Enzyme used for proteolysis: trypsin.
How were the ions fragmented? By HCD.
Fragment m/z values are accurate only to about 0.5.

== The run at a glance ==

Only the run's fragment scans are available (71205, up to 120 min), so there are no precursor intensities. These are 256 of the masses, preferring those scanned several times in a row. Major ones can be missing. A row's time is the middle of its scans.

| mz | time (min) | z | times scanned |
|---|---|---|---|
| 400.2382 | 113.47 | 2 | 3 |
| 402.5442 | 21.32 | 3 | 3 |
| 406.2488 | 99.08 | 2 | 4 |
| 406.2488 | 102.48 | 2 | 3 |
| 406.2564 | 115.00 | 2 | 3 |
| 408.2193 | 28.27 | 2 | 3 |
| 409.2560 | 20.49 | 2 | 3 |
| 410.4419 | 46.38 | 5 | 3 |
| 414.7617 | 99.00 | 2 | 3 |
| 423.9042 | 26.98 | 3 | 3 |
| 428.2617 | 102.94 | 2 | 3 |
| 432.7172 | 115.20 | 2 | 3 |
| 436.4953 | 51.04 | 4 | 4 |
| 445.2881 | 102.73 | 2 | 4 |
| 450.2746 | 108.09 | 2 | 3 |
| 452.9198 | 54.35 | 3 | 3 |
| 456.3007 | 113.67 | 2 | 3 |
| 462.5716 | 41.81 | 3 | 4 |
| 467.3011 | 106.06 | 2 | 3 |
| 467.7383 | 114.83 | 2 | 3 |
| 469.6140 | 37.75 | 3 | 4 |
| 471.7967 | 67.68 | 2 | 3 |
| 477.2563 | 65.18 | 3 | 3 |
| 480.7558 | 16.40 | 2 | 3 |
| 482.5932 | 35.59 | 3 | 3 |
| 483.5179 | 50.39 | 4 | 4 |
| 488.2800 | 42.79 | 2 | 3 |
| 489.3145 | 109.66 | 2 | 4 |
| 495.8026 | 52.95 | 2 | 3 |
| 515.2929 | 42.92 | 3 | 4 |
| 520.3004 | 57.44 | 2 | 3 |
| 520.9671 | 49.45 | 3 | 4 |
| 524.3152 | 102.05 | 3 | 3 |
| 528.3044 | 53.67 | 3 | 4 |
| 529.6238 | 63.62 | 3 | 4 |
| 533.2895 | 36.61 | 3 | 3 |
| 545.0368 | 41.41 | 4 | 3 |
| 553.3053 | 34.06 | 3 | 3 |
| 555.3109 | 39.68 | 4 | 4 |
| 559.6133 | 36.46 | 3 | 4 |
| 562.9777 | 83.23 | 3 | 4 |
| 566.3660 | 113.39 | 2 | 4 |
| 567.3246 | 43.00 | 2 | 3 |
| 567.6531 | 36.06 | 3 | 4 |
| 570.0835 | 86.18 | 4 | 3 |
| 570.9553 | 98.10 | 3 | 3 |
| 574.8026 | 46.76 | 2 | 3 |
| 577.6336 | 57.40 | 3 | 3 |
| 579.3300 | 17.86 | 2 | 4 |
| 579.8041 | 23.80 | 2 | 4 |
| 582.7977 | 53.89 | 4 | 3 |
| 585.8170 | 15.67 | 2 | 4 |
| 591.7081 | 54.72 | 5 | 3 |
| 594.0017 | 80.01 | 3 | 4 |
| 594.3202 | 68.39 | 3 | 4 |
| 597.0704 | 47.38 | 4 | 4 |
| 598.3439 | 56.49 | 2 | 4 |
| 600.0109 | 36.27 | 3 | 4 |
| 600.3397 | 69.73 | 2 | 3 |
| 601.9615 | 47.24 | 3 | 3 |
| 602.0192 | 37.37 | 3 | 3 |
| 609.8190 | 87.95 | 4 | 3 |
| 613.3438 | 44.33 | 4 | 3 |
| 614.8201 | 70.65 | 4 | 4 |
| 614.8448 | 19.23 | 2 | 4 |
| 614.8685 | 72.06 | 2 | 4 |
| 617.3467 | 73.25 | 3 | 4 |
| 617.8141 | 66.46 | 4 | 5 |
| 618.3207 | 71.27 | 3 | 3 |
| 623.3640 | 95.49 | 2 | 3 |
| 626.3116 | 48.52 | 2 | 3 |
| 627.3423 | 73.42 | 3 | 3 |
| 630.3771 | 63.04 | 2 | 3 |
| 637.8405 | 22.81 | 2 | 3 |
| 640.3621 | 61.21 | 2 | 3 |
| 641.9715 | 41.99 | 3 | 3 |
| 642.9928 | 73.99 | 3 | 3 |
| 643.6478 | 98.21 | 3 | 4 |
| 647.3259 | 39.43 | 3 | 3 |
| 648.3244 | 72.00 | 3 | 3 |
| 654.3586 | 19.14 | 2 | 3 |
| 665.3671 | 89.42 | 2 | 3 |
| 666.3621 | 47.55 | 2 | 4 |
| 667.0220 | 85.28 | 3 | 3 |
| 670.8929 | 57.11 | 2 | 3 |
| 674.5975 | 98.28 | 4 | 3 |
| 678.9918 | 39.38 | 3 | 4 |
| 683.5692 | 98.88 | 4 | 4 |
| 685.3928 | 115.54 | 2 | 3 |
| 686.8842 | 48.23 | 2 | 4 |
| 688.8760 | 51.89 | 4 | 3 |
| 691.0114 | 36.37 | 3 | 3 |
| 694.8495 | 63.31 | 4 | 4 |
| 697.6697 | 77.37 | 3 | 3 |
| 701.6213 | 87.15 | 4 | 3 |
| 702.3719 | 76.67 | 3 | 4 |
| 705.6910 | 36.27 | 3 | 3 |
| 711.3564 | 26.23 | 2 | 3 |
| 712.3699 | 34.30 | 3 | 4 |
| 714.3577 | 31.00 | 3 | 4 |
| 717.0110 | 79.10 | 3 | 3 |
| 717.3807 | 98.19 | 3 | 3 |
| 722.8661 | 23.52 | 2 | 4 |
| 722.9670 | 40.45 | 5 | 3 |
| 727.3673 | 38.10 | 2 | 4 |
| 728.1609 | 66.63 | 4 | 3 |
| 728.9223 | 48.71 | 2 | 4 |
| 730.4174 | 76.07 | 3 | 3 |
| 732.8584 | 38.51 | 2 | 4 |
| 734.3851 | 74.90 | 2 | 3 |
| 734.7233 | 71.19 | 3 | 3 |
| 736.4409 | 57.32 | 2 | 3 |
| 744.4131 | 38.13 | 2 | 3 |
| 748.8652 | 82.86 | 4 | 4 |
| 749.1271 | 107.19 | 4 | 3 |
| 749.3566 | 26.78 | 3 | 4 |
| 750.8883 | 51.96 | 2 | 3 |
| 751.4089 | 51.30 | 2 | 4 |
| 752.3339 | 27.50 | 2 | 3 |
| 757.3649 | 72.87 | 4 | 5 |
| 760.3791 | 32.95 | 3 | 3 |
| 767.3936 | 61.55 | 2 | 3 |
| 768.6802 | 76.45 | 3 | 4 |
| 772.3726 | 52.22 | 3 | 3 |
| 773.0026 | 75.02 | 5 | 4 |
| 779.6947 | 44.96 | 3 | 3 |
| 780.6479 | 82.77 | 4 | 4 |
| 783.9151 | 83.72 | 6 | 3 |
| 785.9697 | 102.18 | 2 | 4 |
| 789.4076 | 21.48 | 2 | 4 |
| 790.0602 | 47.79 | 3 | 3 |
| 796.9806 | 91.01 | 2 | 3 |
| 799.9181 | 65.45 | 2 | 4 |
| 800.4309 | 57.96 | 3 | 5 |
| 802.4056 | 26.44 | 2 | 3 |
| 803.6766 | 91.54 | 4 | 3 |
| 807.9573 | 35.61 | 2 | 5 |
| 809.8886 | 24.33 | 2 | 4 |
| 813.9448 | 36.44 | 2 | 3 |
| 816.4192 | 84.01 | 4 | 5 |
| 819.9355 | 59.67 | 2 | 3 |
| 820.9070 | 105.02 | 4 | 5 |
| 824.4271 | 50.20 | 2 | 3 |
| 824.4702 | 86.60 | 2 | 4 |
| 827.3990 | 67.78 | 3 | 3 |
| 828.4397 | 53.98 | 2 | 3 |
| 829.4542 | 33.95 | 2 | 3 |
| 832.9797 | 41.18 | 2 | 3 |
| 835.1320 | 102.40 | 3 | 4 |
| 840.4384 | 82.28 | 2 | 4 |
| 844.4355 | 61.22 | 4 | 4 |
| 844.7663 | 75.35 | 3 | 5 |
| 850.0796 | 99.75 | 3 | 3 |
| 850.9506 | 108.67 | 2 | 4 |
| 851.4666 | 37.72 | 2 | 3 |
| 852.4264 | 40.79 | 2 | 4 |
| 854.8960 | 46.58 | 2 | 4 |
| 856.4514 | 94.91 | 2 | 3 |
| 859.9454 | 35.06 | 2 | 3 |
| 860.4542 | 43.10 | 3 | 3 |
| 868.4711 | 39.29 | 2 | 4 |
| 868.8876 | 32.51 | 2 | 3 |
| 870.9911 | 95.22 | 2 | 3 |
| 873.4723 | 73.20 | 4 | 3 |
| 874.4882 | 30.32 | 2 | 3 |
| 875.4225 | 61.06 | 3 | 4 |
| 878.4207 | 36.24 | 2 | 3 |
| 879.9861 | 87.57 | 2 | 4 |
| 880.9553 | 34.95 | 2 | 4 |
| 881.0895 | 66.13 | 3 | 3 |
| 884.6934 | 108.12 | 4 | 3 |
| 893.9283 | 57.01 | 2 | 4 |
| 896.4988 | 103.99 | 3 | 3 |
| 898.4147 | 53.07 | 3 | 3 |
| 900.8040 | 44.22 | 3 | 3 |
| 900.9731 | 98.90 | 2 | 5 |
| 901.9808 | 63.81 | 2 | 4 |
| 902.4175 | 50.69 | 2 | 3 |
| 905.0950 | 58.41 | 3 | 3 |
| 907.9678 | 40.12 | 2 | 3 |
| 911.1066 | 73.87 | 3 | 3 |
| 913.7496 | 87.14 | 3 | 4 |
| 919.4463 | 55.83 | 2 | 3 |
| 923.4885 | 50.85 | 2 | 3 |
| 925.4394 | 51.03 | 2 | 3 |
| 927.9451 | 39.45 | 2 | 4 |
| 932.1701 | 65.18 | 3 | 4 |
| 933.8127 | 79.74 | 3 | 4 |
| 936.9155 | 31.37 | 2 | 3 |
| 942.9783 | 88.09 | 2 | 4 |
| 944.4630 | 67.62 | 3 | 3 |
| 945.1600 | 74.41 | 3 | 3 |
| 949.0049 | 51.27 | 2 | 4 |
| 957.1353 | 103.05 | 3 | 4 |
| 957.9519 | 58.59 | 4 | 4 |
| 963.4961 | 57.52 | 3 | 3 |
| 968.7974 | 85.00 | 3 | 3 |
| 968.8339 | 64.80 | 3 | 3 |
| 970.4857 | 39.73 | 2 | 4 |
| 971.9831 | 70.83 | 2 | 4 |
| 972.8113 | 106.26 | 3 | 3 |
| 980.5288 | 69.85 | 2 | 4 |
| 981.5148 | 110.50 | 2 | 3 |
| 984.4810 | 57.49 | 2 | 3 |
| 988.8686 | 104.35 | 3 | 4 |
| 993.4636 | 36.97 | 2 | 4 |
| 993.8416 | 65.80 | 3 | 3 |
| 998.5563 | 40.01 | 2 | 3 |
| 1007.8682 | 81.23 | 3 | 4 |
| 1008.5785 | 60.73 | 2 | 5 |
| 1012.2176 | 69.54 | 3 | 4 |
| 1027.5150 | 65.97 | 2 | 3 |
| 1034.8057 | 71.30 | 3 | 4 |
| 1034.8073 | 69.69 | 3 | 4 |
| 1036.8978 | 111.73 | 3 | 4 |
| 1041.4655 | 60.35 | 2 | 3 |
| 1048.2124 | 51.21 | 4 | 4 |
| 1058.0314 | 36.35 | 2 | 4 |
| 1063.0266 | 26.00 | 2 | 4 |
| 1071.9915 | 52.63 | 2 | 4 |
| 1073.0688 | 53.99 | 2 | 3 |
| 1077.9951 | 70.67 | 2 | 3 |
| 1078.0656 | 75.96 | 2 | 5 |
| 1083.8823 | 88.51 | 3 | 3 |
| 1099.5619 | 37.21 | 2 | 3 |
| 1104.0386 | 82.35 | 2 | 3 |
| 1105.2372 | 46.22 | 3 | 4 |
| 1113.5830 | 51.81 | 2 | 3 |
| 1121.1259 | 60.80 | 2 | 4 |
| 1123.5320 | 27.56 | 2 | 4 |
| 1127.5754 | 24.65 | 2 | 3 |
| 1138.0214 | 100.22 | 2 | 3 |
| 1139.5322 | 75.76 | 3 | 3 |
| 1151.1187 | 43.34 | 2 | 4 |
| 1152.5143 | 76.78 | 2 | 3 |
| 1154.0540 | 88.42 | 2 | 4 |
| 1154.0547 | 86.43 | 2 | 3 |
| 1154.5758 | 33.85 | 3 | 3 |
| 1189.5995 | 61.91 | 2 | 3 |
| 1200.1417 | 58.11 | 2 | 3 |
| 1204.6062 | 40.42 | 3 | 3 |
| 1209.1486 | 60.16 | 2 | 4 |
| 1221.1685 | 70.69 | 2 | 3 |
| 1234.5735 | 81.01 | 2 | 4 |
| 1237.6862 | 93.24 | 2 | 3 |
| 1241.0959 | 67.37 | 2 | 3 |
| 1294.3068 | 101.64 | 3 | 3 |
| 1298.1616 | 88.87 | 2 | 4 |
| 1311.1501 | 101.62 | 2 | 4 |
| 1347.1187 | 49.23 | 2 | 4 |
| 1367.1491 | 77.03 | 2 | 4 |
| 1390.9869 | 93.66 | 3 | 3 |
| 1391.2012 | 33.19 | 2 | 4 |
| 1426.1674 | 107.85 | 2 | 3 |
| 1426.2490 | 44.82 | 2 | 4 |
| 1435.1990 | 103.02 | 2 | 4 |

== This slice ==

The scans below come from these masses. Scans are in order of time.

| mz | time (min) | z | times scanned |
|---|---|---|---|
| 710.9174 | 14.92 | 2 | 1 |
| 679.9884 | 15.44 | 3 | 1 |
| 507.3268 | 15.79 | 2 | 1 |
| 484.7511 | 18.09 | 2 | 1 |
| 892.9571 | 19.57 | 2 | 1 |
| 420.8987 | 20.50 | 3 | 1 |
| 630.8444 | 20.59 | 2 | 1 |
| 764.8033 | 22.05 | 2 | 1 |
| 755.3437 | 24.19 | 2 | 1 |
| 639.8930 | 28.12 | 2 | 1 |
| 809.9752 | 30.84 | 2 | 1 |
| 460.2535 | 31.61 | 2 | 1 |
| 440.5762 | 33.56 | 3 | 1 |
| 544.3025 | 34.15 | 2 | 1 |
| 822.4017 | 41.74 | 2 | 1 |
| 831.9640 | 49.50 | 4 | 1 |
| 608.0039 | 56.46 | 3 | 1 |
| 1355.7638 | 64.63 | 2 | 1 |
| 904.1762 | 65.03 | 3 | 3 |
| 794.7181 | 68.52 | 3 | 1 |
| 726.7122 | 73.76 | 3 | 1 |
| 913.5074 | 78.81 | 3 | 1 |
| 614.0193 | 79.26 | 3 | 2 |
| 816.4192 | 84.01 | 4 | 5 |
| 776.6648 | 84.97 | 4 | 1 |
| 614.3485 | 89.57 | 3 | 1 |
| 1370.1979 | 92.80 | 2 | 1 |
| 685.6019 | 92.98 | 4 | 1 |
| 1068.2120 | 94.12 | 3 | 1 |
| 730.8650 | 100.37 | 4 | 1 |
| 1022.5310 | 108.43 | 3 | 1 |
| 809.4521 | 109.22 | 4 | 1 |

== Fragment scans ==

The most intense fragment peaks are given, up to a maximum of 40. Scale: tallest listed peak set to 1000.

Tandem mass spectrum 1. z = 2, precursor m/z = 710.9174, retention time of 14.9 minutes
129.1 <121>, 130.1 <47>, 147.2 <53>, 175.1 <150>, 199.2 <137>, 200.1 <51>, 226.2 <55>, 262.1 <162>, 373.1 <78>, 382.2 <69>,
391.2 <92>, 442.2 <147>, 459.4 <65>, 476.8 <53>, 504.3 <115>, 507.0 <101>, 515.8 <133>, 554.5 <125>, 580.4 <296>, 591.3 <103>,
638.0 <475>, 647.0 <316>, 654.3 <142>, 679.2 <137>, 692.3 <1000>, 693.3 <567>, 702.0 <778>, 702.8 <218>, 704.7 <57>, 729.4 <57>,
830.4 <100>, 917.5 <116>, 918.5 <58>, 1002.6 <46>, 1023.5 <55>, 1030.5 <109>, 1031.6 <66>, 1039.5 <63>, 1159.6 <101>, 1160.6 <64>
Best hit: KPRPAAAPKLEDK, probability 0.99
Fragment assignments: 692.3: b7 | 702.0: parent-H2O^2 | 693.3: b7 13C | 638.0: b12^2 or y12-H2O^2 | 647.0: y12^2 | 580.4: b11^2 | 262.1: y2 | 515.8: b10^2 | 129.1: y1-H2O | 917.5: b9 | 504.3: y4 | 1030.5: b10 | 1159.6: b11 | 391.2: y3 | 373.1: y3-H2O | 382.2: b3 | 1031.6: b10 13C | 459.4: b9^2 | 1160.6: b11 13C | 1039.5: y10 | 918.5: b9 13C | 729.4: y6 | 226.2: b2 | 147.2: y1 | 1002.6: a10

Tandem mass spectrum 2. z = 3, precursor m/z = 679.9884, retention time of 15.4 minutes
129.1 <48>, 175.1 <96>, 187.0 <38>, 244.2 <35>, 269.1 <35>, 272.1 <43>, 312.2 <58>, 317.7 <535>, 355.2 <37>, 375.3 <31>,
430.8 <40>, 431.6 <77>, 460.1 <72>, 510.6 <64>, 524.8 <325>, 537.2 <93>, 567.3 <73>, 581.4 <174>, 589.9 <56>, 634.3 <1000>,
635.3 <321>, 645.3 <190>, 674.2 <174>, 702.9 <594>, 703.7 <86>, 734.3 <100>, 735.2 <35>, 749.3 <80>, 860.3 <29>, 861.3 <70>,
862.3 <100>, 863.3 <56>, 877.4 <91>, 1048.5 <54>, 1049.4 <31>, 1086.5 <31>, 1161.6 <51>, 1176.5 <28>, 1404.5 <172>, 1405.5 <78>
Best hit: GGPGGPGGPGGPM(ox)GRMGGR(me2)GGDR, probability 0.30; else GGPGGPGGPGGPM(ox)GR(me2)MGGRGGDR, probability 0.10; else another sequence or form, probability 0.60
The site of the modification is ambiguous.
Fragment assignments (first sequence): 634.3: b9 | 702.9: y14^2 | 317.7: b9^2 | 524.8: b14^2 | 635.3: b9 13C | 645.3: y6 | 1404.5: y14 | 175.1: y1 | 537.2: b8 | 877.4: y19-NH3^2 | 1405.5: y14 13C | 272.1: y2-H2O | 269.1: b4 | 1049.4: b14 | 1176.5: y11-NH3

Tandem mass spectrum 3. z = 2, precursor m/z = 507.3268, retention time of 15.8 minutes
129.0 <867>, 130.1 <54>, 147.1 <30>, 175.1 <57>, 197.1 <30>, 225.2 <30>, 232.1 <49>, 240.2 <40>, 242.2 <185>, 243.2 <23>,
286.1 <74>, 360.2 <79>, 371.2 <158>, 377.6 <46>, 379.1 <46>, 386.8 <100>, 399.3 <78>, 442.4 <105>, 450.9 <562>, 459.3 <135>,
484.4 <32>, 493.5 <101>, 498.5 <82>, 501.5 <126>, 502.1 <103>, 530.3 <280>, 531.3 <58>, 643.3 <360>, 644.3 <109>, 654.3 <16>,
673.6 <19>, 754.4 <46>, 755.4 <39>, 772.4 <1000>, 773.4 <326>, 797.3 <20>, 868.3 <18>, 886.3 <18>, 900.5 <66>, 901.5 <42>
Best hit: IKELAVKGR, probability 0.99
Fragment assignments: 772.4: y7 | 450.9: y8^2 | 643.3: y6 | 773.4: y7 13C | 530.3: y5 | 242.2: b2 | 371.2: b3 | 459.3: y4 | 644.3: y6 13C | 386.8: y7^2 | 498.5: parent-H2O^2 | 360.2: y3 | 900.5: y8 | 531.3: y5 13C | 175.1: y1 | 232.1: y2 | 754.4: y7-H2O | 901.5: y8 13C | 484.4: b4 | 225.2: b2-NH3 | 654.3: b6

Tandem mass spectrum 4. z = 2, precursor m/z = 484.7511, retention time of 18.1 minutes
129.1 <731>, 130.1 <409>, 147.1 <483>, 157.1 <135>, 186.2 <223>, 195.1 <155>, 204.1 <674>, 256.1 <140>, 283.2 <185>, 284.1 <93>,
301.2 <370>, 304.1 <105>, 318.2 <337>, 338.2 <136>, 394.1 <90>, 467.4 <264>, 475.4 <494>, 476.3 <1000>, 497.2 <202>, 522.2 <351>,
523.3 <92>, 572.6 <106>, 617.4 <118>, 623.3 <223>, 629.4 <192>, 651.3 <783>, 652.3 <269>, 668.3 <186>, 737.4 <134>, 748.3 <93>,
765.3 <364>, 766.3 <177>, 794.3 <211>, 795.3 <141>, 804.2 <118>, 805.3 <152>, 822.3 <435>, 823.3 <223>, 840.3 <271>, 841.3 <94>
Best hit: RFFAENGK, probability 0.99
Fragment assignments: 651.3: b5 | 129.1: a1 | 204.1: y2 | 475.4: parent-H2O^2 | 147.1: y1 | 822.3: b7 | 301.2: y3-NH3 | 765.3: b6 | 522.2: b4 | 318.2: y3 | 652.3: b5 13C | 623.3: a5 | 823.3: b7 13C | 186.2: y2-H2O | 794.3: y7-H2O | 766.3: b6 13C | 805.3: b7-NH3 | 737.4: a6 | 304.1: b2 | 748.3: b6-NH3 | 523.3: b4 13C

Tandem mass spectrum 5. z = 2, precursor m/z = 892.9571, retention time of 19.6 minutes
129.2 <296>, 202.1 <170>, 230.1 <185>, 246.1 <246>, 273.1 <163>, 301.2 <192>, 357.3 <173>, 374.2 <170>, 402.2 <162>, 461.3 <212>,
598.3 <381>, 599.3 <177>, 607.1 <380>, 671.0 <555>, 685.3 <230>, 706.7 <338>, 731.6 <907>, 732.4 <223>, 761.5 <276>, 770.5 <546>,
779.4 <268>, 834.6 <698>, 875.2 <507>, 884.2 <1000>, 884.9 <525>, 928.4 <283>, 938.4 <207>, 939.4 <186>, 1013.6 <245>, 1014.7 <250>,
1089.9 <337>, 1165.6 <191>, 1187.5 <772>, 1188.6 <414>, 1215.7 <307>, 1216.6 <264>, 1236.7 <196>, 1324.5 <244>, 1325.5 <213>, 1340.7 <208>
Best hit: SGGVTFAARPQDHSQKV, probability 0.99
Fragment assignments: 884.2: parent-H2O^2 | 1187.5: b12 | 834.6: b16^2 | 770.5: b15^2 | 1188.6: b12 13C | 598.3: y5 | 246.1: y2 | 1324.5: b13 | 1325.5: b13 13C | 461.3: y4 | 938.4: y8 | 1236.7: y11 | 301.2: b4 | 1165.6: y10 | 599.3: y5 13C | 357.3: y3-NH3 | 202.1: b3 | 374.2: y3 | 273.1: a4 | 402.2: b5

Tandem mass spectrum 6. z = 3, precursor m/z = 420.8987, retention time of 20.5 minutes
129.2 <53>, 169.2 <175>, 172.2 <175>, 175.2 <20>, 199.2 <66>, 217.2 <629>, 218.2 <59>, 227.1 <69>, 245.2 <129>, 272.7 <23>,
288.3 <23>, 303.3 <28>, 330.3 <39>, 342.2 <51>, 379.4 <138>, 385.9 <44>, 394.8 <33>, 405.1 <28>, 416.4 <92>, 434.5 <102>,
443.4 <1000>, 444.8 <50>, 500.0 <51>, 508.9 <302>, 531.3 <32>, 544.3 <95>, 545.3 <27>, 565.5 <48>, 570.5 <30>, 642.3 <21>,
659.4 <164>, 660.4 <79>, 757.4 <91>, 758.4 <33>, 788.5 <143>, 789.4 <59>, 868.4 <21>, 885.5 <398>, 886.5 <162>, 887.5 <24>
Best hit: MLMPEDKIRK, probability 0.99
Fragment assignments: 443.4: y7^2 | 217.2: a2 | 885.5: y7 | 508.9: y8^2 | 659.4: y5 | 886.5: y7 13C | 788.5: y6 | 245.2: b2 | 434.5: y7-H2O^2 | 544.3: y4 | 416.4: y3 | 660.4: y5 13C | 227.1: b2-H2O | 789.4: y6 13C | 129.2: y1-H2O | 565.5: y9^2 | 330.3: y5^2 | 394.8: y6^2 | 303.3: y2 | 545.3: y4 13C | 272.7: y4^2 | 642.3: y5-NH3

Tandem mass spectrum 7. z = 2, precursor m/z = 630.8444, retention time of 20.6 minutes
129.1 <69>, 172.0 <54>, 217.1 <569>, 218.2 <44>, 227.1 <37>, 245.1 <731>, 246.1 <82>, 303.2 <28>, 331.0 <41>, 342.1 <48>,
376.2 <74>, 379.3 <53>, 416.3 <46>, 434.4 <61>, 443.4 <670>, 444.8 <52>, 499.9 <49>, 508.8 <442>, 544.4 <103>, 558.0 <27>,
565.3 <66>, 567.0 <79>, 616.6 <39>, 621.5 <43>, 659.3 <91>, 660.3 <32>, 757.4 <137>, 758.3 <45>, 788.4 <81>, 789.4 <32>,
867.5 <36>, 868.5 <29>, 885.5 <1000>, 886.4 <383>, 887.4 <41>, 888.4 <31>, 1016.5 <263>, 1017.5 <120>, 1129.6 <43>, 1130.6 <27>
The same neutral mass as scan 6, in a different charge state and at about the same time. Shared peaks include scan 6's y3, y4, y5, y6, y7, y7^2, y8^2 and y9^2.
Best hit: MLMPEDKIRK, probability 0.99
Fragment assignments: 885.5: y7 | 245.1: b2 | 443.4: y7^2 | 217.1: a2 | 508.8: y8^2 | 886.4: y7 13C | 1016.5: y8 | 1017.5: y8 13C | 544.4: y4 | 659.3: y5 | 788.4: y6 | 376.2: b3 | 129.1: y1-H2O | 565.3: y9^2 | 499.9: y8-H2O^2 | 416.3: y3 | 1129.6: y9 | 227.1: b2-H2O | 867.5: y7-H2O | 789.4: y6 13C | 660.3: y5 13C | 303.2: y2 | 1130.6: y9 13C

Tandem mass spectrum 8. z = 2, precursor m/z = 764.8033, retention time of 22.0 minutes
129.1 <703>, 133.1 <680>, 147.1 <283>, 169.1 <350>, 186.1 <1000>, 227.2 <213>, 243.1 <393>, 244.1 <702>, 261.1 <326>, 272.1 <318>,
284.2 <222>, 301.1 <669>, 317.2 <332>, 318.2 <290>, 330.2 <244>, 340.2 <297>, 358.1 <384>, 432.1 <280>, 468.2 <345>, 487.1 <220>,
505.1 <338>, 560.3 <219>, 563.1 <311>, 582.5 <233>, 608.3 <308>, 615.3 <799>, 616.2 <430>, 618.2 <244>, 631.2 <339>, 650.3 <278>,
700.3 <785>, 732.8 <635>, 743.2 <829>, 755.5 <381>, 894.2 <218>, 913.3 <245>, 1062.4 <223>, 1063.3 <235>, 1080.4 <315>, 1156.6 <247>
Best hit: GAAGTQYDDSNMGQN, probability 0.99
Fragment assignments: 129.1: b2 | 133.1: y1 | 243.1: y2-H2O | 358.1: b5 | 755.5: parent-H2O^2 | 468.2: b6-H2O | 631.2: b7-H2O | 261.1: y2 | 1080.4: b11 | 563.1: y5 | 340.2: b5-H2O | 432.1: y4-NH3 | 650.3: y6 | 330.2: a5 | 1063.3: b11-NH3 | 1062.4: b11-H2O

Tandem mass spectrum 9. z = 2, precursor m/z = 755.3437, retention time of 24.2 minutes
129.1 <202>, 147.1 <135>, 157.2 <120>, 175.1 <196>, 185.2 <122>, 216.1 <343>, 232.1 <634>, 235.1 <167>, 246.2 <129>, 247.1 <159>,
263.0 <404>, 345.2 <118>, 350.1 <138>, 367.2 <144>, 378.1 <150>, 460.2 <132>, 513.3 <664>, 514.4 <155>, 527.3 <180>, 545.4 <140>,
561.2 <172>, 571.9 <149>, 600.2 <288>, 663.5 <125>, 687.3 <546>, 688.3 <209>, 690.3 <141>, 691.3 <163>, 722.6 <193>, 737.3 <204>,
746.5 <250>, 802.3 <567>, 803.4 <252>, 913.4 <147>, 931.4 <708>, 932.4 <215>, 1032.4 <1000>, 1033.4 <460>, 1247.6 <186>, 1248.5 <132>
Best hit: FDSQTEDSSPAIGR, probability 0.99
Fragment assignments: 1032.4: y10 | 931.4: y9 | 513.3: y5 | 232.1: y2 | 802.3: y8 | 687.3: y7 | 1033.4: y10 13C | 263.0: b2 | 600.2: y6 | 803.4: y8 13C | 746.5: parent-H2O^2 | 932.4: y9 13C | 688.3: y7 13C | 175.1: y1 | 1247.6: y12 | 561.2: b5-H2O | 235.1: a2 | 691.3: b6-NH3 | 514.4: y5 13C | 571.9: y11-H2O^2 | 913.4: y9-H2O | 690.3: b6-H2O | 350.1: b3 | 460.2: b4-H2O | 1248.5: y12 13C | 345.2: y3

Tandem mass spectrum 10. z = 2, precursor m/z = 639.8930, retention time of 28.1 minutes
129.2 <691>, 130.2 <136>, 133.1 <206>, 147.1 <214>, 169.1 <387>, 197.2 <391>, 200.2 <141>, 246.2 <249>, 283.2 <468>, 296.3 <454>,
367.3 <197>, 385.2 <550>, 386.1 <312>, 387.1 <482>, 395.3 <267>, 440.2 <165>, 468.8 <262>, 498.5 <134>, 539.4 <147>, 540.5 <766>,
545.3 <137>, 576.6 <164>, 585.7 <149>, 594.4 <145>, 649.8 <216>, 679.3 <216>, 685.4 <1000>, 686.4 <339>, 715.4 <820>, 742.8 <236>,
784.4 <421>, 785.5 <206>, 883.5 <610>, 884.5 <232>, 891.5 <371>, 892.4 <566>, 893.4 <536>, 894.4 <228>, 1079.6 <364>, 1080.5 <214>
Best hit: KAPVVVPAGVDVK, probability 0.99
Fragment assignments: 685.4: y7 | 540.5: y11^2 | 129.2: y1-H2O | 883.5: y9 | 784.4: y8 | 1079.6: y11 | 686.4: y7 13C | 246.2: y2 | 884.5: y9 13C | 147.1: y1 | 1080.5: y11 13C | 785.5: y8 13C | 594.4: b6 | 200.2: b2

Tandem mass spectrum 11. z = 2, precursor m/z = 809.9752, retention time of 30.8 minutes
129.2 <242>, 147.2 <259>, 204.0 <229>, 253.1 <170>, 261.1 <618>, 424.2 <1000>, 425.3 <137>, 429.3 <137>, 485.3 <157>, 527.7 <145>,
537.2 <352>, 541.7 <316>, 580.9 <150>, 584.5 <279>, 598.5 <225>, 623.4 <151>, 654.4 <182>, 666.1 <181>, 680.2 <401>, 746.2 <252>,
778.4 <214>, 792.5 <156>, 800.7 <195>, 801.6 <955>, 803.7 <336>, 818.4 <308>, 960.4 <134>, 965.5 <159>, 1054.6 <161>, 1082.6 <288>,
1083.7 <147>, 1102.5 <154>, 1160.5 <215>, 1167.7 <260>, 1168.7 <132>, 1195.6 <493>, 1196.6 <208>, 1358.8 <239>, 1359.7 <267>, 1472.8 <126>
Best hit: LRAANKFPAIIYGGK, probability 0.99
Fragment assignments: 424.2: y4 | 261.1: y3 | 1195.6: b11 | 680.2: b12^2 | 537.2: y5 | 541.7: b10^2 | 818.4: y8 | 1082.6: b10 | 1167.7: a11 | 147.2: y1 | 1358.8: b12 | 204.0: y2 | 598.5: b11^2 | 1196.6: b11 13C | 800.7: parent-H2O^2 | 654.4: b6 | 253.1: b2-NH3 | 1054.6: a10 | 965.5: y9 | 485.3: b9^2 | 1083.7: b10 13C | 425.3: y4 13C | 1472.8: b14

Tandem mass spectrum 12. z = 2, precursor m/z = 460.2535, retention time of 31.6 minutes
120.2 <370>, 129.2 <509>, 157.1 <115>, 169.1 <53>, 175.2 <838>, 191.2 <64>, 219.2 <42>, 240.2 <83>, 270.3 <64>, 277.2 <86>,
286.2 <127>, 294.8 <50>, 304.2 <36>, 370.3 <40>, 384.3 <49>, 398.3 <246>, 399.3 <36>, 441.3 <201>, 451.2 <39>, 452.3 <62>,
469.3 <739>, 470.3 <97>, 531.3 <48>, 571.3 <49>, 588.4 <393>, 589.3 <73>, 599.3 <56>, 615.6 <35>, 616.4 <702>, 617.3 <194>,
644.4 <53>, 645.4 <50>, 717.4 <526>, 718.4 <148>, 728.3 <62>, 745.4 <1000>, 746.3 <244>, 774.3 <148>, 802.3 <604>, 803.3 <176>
Best hit: RLQAFEGV, probability 0.99
Fragment assignments: 745.4: b6 | 175.2: y2 | 469.3: b4 | 616.4: b5 | 802.3: b7 | 129.2: a1 | 120.2: F immonium | 398.3: b3 | 746.3: b6 13C | 441.3: a4 | 617.3: b5 13C | 803.3: b7 13C | 286.2: y3-H2O | 157.1: y2-H2O | 470.3: b4 13C | 270.3: b2 | 728.3: b6-NH3 | 452.3: b4-NH3 | 599.3: b5-NH3 | 370.3: a3 | 399.3: b3 13C | 304.2: y3

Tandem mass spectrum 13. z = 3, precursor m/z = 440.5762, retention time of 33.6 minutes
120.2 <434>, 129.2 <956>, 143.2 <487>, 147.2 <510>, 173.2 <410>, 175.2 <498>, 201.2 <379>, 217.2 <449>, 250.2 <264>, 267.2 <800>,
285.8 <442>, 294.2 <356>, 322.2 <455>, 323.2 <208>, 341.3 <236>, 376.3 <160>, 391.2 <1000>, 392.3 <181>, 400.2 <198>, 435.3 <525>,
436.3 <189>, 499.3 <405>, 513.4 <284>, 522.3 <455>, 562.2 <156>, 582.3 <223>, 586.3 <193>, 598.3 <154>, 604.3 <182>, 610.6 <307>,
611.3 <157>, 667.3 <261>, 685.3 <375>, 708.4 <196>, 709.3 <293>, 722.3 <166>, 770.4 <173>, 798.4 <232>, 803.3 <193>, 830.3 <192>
Best hit: VQRDVSIMPFK, probability 0.99
Fragment assignments: 391.2: y3 | 129.2: y1-H2O | 147.2: y1 | 522.3: y4 | 120.2: F immonium | 499.3: b4 | 685.3: b6 | 294.2: y2 | 250.2: b4^2 | 798.4: b7 | 400.2: b7^2 | 392.3: y3 13C | 722.3: y6 | 598.3: b5

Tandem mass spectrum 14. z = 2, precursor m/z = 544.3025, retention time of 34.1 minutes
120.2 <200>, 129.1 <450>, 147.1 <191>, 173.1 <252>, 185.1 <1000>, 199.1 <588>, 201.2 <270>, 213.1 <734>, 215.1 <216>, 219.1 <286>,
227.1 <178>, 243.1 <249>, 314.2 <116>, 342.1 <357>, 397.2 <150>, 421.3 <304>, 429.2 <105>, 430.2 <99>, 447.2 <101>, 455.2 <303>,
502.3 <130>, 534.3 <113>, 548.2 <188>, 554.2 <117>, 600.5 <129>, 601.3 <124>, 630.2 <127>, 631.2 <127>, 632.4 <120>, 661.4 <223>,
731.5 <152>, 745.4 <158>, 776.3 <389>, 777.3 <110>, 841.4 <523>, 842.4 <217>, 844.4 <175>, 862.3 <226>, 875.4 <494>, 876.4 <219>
Best hit: LVVDLTENGK, probability 0.99
Fragment assignments: 185.1: a2 | 213.1: b2 | 875.4: y8 | 129.1: y1-H2O | 776.3: y7 | 661.4: y6 | 876.4: y8 13C | 147.1: y1 | 548.2: y5 | 777.3: y7 13C | 429.2: y4-H2O or y8-H2O^2 | 447.2: y4

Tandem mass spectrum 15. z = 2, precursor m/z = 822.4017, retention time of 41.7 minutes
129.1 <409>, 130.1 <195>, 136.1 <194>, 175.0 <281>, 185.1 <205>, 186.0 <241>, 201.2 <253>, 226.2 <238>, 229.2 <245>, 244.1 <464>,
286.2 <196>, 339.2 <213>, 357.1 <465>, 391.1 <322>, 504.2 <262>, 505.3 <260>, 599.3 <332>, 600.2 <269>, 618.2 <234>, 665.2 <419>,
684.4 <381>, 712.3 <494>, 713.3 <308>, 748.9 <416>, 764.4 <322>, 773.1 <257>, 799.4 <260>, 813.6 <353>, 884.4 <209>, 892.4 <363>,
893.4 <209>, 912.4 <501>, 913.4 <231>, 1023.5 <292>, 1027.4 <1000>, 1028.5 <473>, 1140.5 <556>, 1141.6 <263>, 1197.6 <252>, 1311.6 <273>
Best hit: VNRDNISLDLGNNAE, probability 0.99
Fragment assignments: 1027.4: b9 | 1140.5: b10 | 912.4: b8 | 712.3: b6 | 1028.5: b9 13C | 748.9: b14^2 | 684.4: a6 | 813.6: parent-H2O^2 | 599.3: b5 | 1311.6: b12 | 1141.6: b10 13C | 504.2: y5 | 799.4: b7 | 773.1: y14^2 | 1197.6: b11 | 186.0: a2 | 913.4: b8 13C

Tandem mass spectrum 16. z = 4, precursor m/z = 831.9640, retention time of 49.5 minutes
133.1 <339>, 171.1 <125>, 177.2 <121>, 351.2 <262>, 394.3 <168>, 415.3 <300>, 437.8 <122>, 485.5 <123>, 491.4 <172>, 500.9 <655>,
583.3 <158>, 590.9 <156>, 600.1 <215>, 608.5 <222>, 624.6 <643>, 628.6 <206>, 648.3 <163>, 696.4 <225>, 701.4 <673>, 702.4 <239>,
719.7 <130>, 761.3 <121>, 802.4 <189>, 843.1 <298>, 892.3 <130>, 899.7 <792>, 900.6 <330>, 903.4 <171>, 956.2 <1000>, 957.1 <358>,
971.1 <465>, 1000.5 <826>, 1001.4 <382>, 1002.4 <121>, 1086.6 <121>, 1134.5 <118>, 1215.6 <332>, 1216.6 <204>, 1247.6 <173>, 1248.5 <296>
Best hit: unknown

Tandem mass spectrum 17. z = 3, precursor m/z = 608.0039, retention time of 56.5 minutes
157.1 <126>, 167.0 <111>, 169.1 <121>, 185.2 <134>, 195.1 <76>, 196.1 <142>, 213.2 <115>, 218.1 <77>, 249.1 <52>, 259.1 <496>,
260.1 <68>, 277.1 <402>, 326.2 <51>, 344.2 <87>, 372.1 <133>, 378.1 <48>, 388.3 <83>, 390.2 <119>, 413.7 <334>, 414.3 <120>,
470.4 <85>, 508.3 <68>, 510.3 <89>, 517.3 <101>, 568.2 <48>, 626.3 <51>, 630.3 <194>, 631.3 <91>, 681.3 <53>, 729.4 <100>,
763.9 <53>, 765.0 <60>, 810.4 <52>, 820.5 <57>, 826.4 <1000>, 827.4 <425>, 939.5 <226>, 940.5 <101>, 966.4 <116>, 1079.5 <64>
Best hit: DTLSVPTVEHIIQELK, probability 0.90
Fragment assignments: 259.1: y4^2 or b5^2 | 630.3: y5 | 372.1: y3-NH3 or y6^2 | 517.3: y4 | 631.3: y5 13C | 195.1: y3^2 | 1079.5: b10

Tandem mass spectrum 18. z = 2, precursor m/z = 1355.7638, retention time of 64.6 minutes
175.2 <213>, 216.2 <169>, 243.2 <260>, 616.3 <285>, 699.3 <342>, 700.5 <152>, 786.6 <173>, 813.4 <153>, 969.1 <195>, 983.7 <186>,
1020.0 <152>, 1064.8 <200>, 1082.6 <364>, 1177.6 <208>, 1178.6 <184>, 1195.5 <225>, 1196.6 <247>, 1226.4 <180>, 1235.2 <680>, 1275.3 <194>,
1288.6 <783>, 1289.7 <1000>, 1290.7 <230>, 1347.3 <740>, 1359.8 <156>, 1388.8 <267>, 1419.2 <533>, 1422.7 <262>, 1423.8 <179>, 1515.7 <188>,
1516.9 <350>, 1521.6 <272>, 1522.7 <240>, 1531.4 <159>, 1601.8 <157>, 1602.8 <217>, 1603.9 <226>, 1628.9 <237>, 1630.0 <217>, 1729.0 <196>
Best hit: NKPATLSTGLVIQVPEYLSPGEKIR, probability 0.90
Fragment assignments: 1289.7: y24-H2O^2 | 1288.6: y11 | 1082.6: b11 | 699.3: y6 | 1422.7: b14 | 243.2: b2 | 1628.9: y14 | 1195.5: b12 | 1630.0: y14 13C | 175.2: y1 | 1177.6: b12-H2O | 1515.7: y13 | 983.7: b10 | 1423.8: b14 13C | 786.6: y7 | 813.4: b8 | 700.5: y6 13C

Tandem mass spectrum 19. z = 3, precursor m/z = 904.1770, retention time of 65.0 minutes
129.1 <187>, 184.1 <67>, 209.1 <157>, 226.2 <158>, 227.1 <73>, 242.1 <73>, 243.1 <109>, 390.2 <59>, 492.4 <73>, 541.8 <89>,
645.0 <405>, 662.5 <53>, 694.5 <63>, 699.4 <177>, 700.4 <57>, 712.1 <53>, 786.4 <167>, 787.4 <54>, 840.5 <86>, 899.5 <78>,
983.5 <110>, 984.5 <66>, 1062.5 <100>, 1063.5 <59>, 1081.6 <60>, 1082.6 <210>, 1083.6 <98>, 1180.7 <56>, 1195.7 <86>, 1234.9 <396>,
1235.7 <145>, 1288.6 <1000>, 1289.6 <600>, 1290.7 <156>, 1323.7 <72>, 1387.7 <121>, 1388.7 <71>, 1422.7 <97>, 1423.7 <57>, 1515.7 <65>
Same neutral mass as scan 18, in a different charge state and at about the same time. Shared peaks include scan 18's b10, b11, b12, b14, y6, y7, y11 and y13.
Best hit: NKPATLSTGLVIQVPEYLSPGEKIR, probability 0.99
Fragment assignments: 1288.6: y11 | 1289.6: y11 13C | 645.0: y11^2 | 1234.9: y23^2 | 1082.6: b11 | 699.4: y6 | 786.4: y7 | 226.2: b2-NH3 | 209.1: y3^2 | 1387.7: y12 | 983.5: b10 | 243.1: b2 | 1062.5: y9 | 1422.7: b14 | 541.8: b11^2 | 840.5: b24-H2O^3 or b24-NH3^3 | 1195.7: b12 | 899.5: y8 | 492.4: b10^2 | 1323.7: b13 | 1388.7: y12 13C | 984.5: b10 13C | 1515.7: y13 | 694.5: y12^2 | 1063.5: y9 13C | 700.4: y6 13C | 1423.7: b14 13C | 787.4: y7 13C | 662.5: b13^2

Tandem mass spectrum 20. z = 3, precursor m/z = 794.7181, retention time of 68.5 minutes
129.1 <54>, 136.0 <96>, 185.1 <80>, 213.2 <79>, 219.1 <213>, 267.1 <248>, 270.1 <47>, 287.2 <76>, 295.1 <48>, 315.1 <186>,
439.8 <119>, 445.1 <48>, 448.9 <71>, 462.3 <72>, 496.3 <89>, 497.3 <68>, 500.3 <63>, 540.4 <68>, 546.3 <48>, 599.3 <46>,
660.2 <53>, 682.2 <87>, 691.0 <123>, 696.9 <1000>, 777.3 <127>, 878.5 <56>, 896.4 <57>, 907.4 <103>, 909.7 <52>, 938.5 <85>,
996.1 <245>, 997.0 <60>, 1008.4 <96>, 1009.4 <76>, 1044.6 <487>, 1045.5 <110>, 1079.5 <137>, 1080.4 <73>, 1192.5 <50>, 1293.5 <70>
Best hit: YMPN(deam)GGAVANITLATSESWRDK, probability 0.40; else another sequence or form, probability 0.60
Fragment assignments: 696.9: y20^3 | 1044.6: y20^2 | 267.1: a2 | 996.1: y19^2 | 1079.5: y9 | 691.0: y20-H2O^3 or y20-NH3^3 | 907.4: y7 | 136.0: Y immonium | 1008.4: y8 | 938.5: y18^2 | 1009.4: y8 13C | 1080.4: y9 13C | 1293.5: y11 | 540.4: y9^2 | 129.1: y1-H2O | 1192.5: y10 | 295.1: b2

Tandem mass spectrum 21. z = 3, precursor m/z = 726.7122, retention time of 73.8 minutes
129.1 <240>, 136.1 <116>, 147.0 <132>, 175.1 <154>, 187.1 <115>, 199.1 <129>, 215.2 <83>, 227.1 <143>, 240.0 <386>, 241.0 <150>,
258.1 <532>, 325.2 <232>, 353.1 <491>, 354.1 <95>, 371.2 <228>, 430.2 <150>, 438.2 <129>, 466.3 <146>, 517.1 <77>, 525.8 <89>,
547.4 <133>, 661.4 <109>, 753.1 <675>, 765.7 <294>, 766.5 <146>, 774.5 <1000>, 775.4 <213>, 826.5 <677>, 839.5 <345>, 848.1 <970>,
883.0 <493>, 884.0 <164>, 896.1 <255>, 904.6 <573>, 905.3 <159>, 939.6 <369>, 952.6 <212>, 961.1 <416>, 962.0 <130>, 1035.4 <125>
Best hit: EQIIFPEIDYDK(carb)VDRVR, probability 0.65; else another sequence or form, probability 0.35
Fragment assignments: 774.5: y12^2 | 848.1: y13^2 | 904.6: y14^2 | 258.1: b2 | 353.1: b3-H2O | 961.1: y15^2 | 240.0: b2-H2O | 371.2: b3 | 175.1: y1 | 430.2: y3 | 466.3: b4-H2O or y7^2 | 547.4: y8^2 | 136.1: Y immonium | 661.4: y10^2 | 354.1: b3-H2O 13C | 517.1: y12^3

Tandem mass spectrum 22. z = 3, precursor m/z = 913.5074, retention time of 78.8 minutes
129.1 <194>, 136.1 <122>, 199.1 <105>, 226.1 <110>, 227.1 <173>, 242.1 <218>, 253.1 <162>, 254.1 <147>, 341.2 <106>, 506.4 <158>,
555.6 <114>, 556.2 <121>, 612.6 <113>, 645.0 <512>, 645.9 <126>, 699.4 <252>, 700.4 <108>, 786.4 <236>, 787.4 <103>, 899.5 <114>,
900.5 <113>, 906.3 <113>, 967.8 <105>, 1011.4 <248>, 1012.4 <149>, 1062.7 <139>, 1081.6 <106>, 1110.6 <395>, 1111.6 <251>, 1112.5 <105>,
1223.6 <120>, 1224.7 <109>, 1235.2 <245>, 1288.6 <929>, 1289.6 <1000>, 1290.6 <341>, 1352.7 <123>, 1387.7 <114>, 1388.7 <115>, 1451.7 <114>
Best hit: (fo)-NKPATLSTGLVIQVPEYLSPGEKIR, probability 0.30; else another sequence or form, probability 0.70
Fragment assignments: 1289.6: y24-H2O^2 | 1288.6: y11 | 645.0: y11^2 | 1110.6: b11 | 699.4: y6 | 1111.6: b11 13C | 1011.4: b10 | 1235.2: y23^2 | 786.4: y7 | 253.1: b2-H2O | 506.4: b10^2 | 1012.4: b10 13C | 1062.7: y9 | 556.2: b11^2 | 1223.6: b12 | 1388.7: y12 13C | 1387.7: y12 | 899.5: y8 | 612.6: b12^2 | 1224.7: b12 13C | 700.4: y6 13C | 787.4: y7 13C

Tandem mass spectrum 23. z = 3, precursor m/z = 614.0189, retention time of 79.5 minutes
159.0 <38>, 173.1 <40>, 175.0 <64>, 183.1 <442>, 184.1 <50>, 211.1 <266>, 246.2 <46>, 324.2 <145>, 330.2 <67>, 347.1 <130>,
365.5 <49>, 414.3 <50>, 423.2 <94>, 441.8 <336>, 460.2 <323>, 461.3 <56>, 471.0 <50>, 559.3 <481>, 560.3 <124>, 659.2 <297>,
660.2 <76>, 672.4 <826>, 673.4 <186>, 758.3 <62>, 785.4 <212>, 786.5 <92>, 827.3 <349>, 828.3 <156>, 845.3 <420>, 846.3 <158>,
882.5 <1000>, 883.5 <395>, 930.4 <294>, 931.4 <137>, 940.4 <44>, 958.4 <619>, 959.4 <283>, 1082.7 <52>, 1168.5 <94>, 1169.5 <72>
Best hit: WRSNDVSLPILVLTAR, probability 0.99
Fragment assignments: 882.5: y8 | 672.4: y6 | 958.4: b8 | 559.3: y5 | 845.3: b7 | 883.5: y8 13C | 827.3: y15^2 or b7-H2O | 441.8: y8^2 | 460.2: y4 | 659.2: b5 | 930.4: a8 | 959.4: b8 13C | 785.4: y7 | 673.4: y6 13C | 846.3: b7 13C | 347.1: y3 | 560.3: y5 13C | 1168.5: b10 | 423.2: b7^2 | 786.5: y7 13C | 660.2: b5 13C | 1169.5: b10 13C | 175.0: y1 | 758.3: b6 | 461.3: y4 13C | 1082.7: y10 | 246.2: y2 | 940.4: b8-H2O

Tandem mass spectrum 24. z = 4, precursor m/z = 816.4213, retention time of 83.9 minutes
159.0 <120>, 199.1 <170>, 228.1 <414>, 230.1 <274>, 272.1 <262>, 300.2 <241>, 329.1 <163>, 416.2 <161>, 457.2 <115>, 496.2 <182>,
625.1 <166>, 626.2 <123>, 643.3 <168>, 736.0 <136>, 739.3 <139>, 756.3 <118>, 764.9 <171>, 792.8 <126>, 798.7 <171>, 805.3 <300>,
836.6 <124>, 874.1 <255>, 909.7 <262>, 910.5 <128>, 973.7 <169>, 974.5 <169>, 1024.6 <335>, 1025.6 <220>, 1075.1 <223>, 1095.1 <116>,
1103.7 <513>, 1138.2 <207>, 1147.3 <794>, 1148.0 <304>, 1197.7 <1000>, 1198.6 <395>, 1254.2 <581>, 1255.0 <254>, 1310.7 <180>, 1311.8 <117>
Best hit: INTQWLLTSGTTEANAWK(me3)STLVGHDTFTK, probability 0.75; else another sequence or form, probability 0.25
Fragment assignments: 1197.7: y22^2 | 1147.3: y21^2 | 1254.2: y23^2 | 1103.7: y20^2 | 228.1: b2 | 1024.6: y18^2 | 805.3: y7 | 230.1: y2-H2O | 909.7: y16^2 | 874.1: y15^2 | 1075.1: y19^2 | 1138.2: y21-H2O^2 | 496.2: y4 | 1310.7: y24^2 | 798.7: y22^3 | 643.3: b5 | 625.1: b5-H2O | 329.1: b3 | 739.3: b6-NH3 | 736.0: y20^3 | 836.6: y23^3 | 159.0: W immonium | 756.3: b6 | 457.2: b4

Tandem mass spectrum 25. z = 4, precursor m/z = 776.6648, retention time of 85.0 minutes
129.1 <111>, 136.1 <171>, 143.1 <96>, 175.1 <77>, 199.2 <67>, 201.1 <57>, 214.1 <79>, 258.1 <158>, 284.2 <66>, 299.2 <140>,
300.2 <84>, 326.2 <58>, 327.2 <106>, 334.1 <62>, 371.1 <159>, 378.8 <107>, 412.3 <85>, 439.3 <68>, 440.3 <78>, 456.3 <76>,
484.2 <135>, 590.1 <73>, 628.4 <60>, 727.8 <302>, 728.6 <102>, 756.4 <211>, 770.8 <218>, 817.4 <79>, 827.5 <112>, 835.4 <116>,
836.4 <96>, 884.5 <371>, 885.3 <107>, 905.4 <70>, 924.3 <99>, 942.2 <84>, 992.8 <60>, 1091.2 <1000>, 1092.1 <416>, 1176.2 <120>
Best hit: AGELLLGVGIPVEQHYGPMSEVAPGWKLR, probability 0.90
Fragment assignments: 1091.2: y19^2 | 727.8: y19^3 | 756.4: y6 | 136.1: Y immonium | 371.1: b4 | 258.1: b3 | 299.2: b6^2 | 484.2: b5 | 1176.2: y21^2 | 827.5: y7 | 129.1: b2 | 378.8: y6^2 | 817.4: y22^3 | 175.1: y1 | 456.3: a5

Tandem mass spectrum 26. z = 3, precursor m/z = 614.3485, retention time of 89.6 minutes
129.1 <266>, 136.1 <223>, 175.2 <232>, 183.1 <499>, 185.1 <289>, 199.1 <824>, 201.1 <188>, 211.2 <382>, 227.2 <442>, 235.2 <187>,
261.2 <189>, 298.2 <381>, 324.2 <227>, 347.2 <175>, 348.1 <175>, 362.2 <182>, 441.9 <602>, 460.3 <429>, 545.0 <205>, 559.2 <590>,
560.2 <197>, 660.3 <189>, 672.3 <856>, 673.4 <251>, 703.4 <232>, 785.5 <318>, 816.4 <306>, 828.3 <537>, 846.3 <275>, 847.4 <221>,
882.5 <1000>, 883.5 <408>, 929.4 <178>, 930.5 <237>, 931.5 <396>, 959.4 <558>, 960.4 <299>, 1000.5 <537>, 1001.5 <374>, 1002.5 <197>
Relative to scan 23, this peptide measures about 0.99 Da heavier. Recurring here: scan 23's y1, y3, y4, y5, y6, y7, y8 and y8^2.
Best hit: WRSN(deam)DVSLPILVLTAR, probability 0.85; else another sequence or form, probability 0.15
Fragment assignments: 882.5: y8 | 672.3: y6 | 441.9: y8^2 | 559.2: y5 | 959.4: b8 | 828.3: y15^2 or b7-H2O | 460.3: y4 | 883.5: y8 13C | 785.5: y7 | 960.4: b8 13C | 846.3: b7 | 673.4: y6 13C | 175.2: y1 | 560.2: y5 13C | 660.3: b5 | 347.2: y3

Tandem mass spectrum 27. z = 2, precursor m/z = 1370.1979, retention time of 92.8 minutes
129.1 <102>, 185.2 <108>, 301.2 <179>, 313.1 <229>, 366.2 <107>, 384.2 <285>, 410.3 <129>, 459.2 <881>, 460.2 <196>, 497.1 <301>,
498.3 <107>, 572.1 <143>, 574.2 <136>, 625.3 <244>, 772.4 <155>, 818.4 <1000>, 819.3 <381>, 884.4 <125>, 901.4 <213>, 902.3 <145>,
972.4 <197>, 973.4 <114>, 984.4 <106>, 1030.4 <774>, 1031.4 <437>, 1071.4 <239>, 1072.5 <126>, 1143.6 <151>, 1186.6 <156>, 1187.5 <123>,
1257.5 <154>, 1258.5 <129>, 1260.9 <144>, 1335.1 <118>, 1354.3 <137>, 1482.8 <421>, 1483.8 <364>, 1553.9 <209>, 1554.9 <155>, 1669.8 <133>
Best hit: SPAGAIQFEAVDAPEIIPDPFDPSKK, probability 0.99
Fragment assignments: 818.4: y7 | 459.2: y4 | 1030.4: y9 | 1031.4: y9 13C | 1482.8: y13 | 819.3: y7 13C | 1483.8: y13 13C | 497.1: b6 | 384.2: b5 | 625.3: b7 | 1071.4: b11 | 313.1: b4 | 901.4: b9 | 1553.9: y14 | 972.4: b10 | 460.2: y4 13C | 1186.6: b12 | 772.4: b8 | 1554.9: y14 13C | 1257.5: b13 | 1143.6: y10 | 902.3: b9 13C | 574.2: y5 | 1258.5: b13 13C | 1072.5: b11 13C | 884.4: b9-NH3 | 1187.5: b12 13C | 973.4: b10 13C | 185.2: b2 | 498.3: b6 13C | 366.2: b5-H2O | 984.4: y18^2 | 129.1: y1-H2O

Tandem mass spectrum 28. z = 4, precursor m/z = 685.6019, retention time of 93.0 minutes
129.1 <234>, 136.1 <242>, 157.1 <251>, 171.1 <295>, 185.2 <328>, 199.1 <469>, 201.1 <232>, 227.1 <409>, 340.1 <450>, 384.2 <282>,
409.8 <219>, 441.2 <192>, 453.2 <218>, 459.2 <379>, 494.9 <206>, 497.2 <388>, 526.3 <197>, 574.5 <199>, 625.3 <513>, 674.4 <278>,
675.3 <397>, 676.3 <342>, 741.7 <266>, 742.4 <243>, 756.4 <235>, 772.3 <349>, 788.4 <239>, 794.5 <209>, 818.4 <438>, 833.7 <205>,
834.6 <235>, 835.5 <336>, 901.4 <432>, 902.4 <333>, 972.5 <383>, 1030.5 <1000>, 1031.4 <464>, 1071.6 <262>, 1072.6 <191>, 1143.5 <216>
Same neutral mass as scan 27, in a different charge state and at about the same time. The peaks in common include scan 27's b8, b9, b10, b11, y4, y7, y9 and y10.
Best hit: SPAGAIQFEAVDAPEIIPDPFDPSKK, probability 0.98
Fragment assignments: 1030.5: y9 | 625.3: b7 | 1031.4: y9 13C | 818.4: y7 | 901.4: b9 | 497.2: b6 | 972.5: b10 | 459.2: y4 | 772.3: b8 | 185.2: b2 | 384.2: b5 | 1071.6: b11 | 157.1: a2 | 129.1: y1-H2O | 409.8: y7^2 | 1143.5: y10 | 494.9: y13^3 | 441.2: y4-H2O | 1072.6: b11 13C

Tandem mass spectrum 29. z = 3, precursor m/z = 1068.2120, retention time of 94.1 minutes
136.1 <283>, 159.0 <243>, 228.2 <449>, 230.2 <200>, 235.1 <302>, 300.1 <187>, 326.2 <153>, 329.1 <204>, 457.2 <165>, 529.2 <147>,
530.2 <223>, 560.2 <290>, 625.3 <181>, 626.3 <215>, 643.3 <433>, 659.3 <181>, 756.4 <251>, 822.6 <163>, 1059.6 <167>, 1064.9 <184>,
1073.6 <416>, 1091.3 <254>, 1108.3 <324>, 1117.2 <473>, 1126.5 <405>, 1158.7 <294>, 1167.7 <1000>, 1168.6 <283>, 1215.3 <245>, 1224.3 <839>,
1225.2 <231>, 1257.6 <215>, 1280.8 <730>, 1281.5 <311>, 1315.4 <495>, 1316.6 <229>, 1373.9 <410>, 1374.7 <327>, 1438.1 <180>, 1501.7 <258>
Best hit: unknown

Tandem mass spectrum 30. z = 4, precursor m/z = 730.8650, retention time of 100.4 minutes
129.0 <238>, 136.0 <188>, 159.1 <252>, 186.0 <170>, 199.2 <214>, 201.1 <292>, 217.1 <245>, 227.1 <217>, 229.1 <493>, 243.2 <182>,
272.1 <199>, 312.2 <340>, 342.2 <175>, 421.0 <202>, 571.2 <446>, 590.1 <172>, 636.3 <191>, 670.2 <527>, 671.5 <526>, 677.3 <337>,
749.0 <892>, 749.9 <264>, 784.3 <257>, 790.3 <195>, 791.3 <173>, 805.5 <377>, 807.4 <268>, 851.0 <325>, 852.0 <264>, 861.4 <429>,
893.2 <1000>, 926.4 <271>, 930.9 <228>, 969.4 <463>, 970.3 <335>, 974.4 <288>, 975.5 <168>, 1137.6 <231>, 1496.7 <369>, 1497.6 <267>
Best hit: DRPMAVNGQVEILPMMYLALSYDHR at M+1, probability 0.90
Fragment assignments: 749.0: y12^2 | 670.2: b6 | 969.4: b9 | 571.2: b5 | 861.4: y7 | 805.5: y13^2 | 1496.7: y12 | 312.2: y2 | 677.3: y5 | 970.3: b9 13C | 851.0: y22^3 | 974.4: y8 | 926.4: y15^2 | 807.4: y21^3 | 1497.6: y12 13C | 784.3: b7 | 1137.6: y9 | 421.0: b8^2 | 272.1: b2 | 790.3: y6 | 136.0: Y immonium | 975.5: y8 13C

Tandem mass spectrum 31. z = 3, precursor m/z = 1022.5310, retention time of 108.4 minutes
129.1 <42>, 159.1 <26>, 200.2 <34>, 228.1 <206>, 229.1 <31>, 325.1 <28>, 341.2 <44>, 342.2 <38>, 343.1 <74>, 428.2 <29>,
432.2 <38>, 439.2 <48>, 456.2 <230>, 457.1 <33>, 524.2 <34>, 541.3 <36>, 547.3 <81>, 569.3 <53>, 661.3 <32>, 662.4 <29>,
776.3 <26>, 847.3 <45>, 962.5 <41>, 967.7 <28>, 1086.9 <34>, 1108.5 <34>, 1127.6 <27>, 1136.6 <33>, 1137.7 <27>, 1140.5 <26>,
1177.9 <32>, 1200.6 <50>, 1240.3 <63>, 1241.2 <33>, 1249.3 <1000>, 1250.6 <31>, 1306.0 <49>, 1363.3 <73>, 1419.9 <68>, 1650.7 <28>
Best hit: INLDIPGAVAQALREDLGGTVDANN(deam)DITAK, probability 0.50; else INLDIPGAVAQALREDLGGTVDAN(deam)NDITAK, probability 0.35
The site of the modification is ambiguous.
Fragment assignments (first sequence): 1249.3: y25^2 | 456.2: b4 | 228.1: b2 | 547.3: y5 | 1363.3: y27^2 | 1419.9: y28^2 | 569.3: b5 | 1200.6: y24^2 | 439.2: b4-NH3 | 847.3: y8 | 341.2: b3 | 129.1: y1-H2O | 962.5: y9 | 432.2: y4 | 541.3: a5 | 1086.9: y21^2 | 457.1: b4 13C | 428.2: a4 | 1127.6: y22-H2O^2 | 776.3: y7

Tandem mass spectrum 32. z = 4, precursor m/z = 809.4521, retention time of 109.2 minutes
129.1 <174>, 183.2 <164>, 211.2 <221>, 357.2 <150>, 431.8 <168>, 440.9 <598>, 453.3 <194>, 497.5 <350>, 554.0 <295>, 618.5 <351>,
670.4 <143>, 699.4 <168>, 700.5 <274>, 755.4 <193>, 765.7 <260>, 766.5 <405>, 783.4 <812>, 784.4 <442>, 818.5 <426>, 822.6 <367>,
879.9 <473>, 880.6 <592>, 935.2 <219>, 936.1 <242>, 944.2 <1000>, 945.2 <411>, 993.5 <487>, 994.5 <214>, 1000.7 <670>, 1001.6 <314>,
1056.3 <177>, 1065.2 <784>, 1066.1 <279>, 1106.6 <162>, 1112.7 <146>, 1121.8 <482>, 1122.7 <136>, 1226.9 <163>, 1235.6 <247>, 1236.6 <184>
Best hit: TLRDPSLPLLELQDIMTSVSGRIPLNVEK, probability 0.90
Fragment assignments: 944.2: y17^2 | 783.4: b7 | 1065.2: y19^2 | 1000.7: y18^2 | 440.9: b8^2 | 993.5: b9 | 1121.8: y20^2 | 879.9: y16^2 | 784.4: b7 13C | 818.5: y22^3 | 822.6: y15^2 | 618.5: b11^2 | 497.5: b9^2 | 554.0: b10^2 | 700.5: y13^2 | 765.7: y14^2 | 1235.6: b11 | 935.2: y17-H2O^2 | 994.5: b9 13C | 755.4: a7 | 1236.6: b11 13C | 1056.3: y19-H2O^2 | 129.1: y1-H2O | 699.4: y6 | 1226.9: y22^2 | 1106.6: b10 | 357.2: y3-H2O | 1112.7: y10 | 670.4: b6

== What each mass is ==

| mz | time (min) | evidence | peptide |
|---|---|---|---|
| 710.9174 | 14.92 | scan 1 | KPRPAAAPKLEDK |
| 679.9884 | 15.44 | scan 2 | GGPGGPGGPGGPM(ox)GRMGGR(me2)GGDR (only a guess) |
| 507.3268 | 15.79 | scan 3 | IKELAVKGR |
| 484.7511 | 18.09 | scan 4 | RFFAENGK |
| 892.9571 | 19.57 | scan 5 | SGGVTFAARPQDHSQKV |
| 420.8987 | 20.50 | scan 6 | MLMPEDKIRK |
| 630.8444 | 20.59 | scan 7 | MLMPEDKIRK |
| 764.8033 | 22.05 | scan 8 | GAAGTQYDDSNMGQN |
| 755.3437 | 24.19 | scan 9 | FDSQTEDSSPAIGR |
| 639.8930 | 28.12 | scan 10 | KAPVVVPAGVDVK |
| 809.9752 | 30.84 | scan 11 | LRAANKFPAIIYGGK |
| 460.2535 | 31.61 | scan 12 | RLQAFEGV |
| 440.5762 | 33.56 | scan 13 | VQRDVSIMPFK |
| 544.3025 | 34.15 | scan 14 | LVVDLTENGK |
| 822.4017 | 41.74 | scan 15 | VNRDNISLDLGNNAE |
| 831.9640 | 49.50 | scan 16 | no label |
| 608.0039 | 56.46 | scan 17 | DTLSVPTVEHIIQELK |
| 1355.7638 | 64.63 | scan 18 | NKPATLSTGLVIQVPEYLSPGEKIR |
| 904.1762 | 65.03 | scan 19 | NKPATLSTGLVIQVPEYLSPGEKIR |
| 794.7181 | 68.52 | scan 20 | YMPN(deam)GGAVANITLATSESWRDK (only a guess) |
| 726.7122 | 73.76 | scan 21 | EQIIFPEIDYDK(carb)VDRVR (uncertain) |
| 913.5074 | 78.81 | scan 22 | (fo)-NKPATLSTGLVIQVPEYLSPGEKIR (only a guess) |
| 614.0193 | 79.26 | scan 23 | WRSNDVSLPILVLTAR |
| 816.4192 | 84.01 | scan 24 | INTQWLLTSGTTEANAWK(me3)STLVGHDTFTK (uncertain) |
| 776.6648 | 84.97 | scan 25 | AGELLLGVGIPVEQHYGPMSEVAPGWKLR |
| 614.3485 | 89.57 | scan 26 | WRSN(deam)DVSLPILVLTAR |
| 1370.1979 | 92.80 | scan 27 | SPAGAIQFEAVDAPEIIPDPFDPSKK |
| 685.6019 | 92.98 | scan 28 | SPAGAIQFEAVDAPEIIPDPFDPSKK |
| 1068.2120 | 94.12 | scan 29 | no label |
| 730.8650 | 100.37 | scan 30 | DRPMAVNGQVEILPMMYLALSYDHR at M+1 |
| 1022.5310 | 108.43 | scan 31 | INLDIPGAVAQALREDLGGTVDANN(deam)DITAK (site uncertain) |
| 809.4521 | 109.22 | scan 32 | TLRDPSLPLLELQDIMTSVSGRIPLNVEK |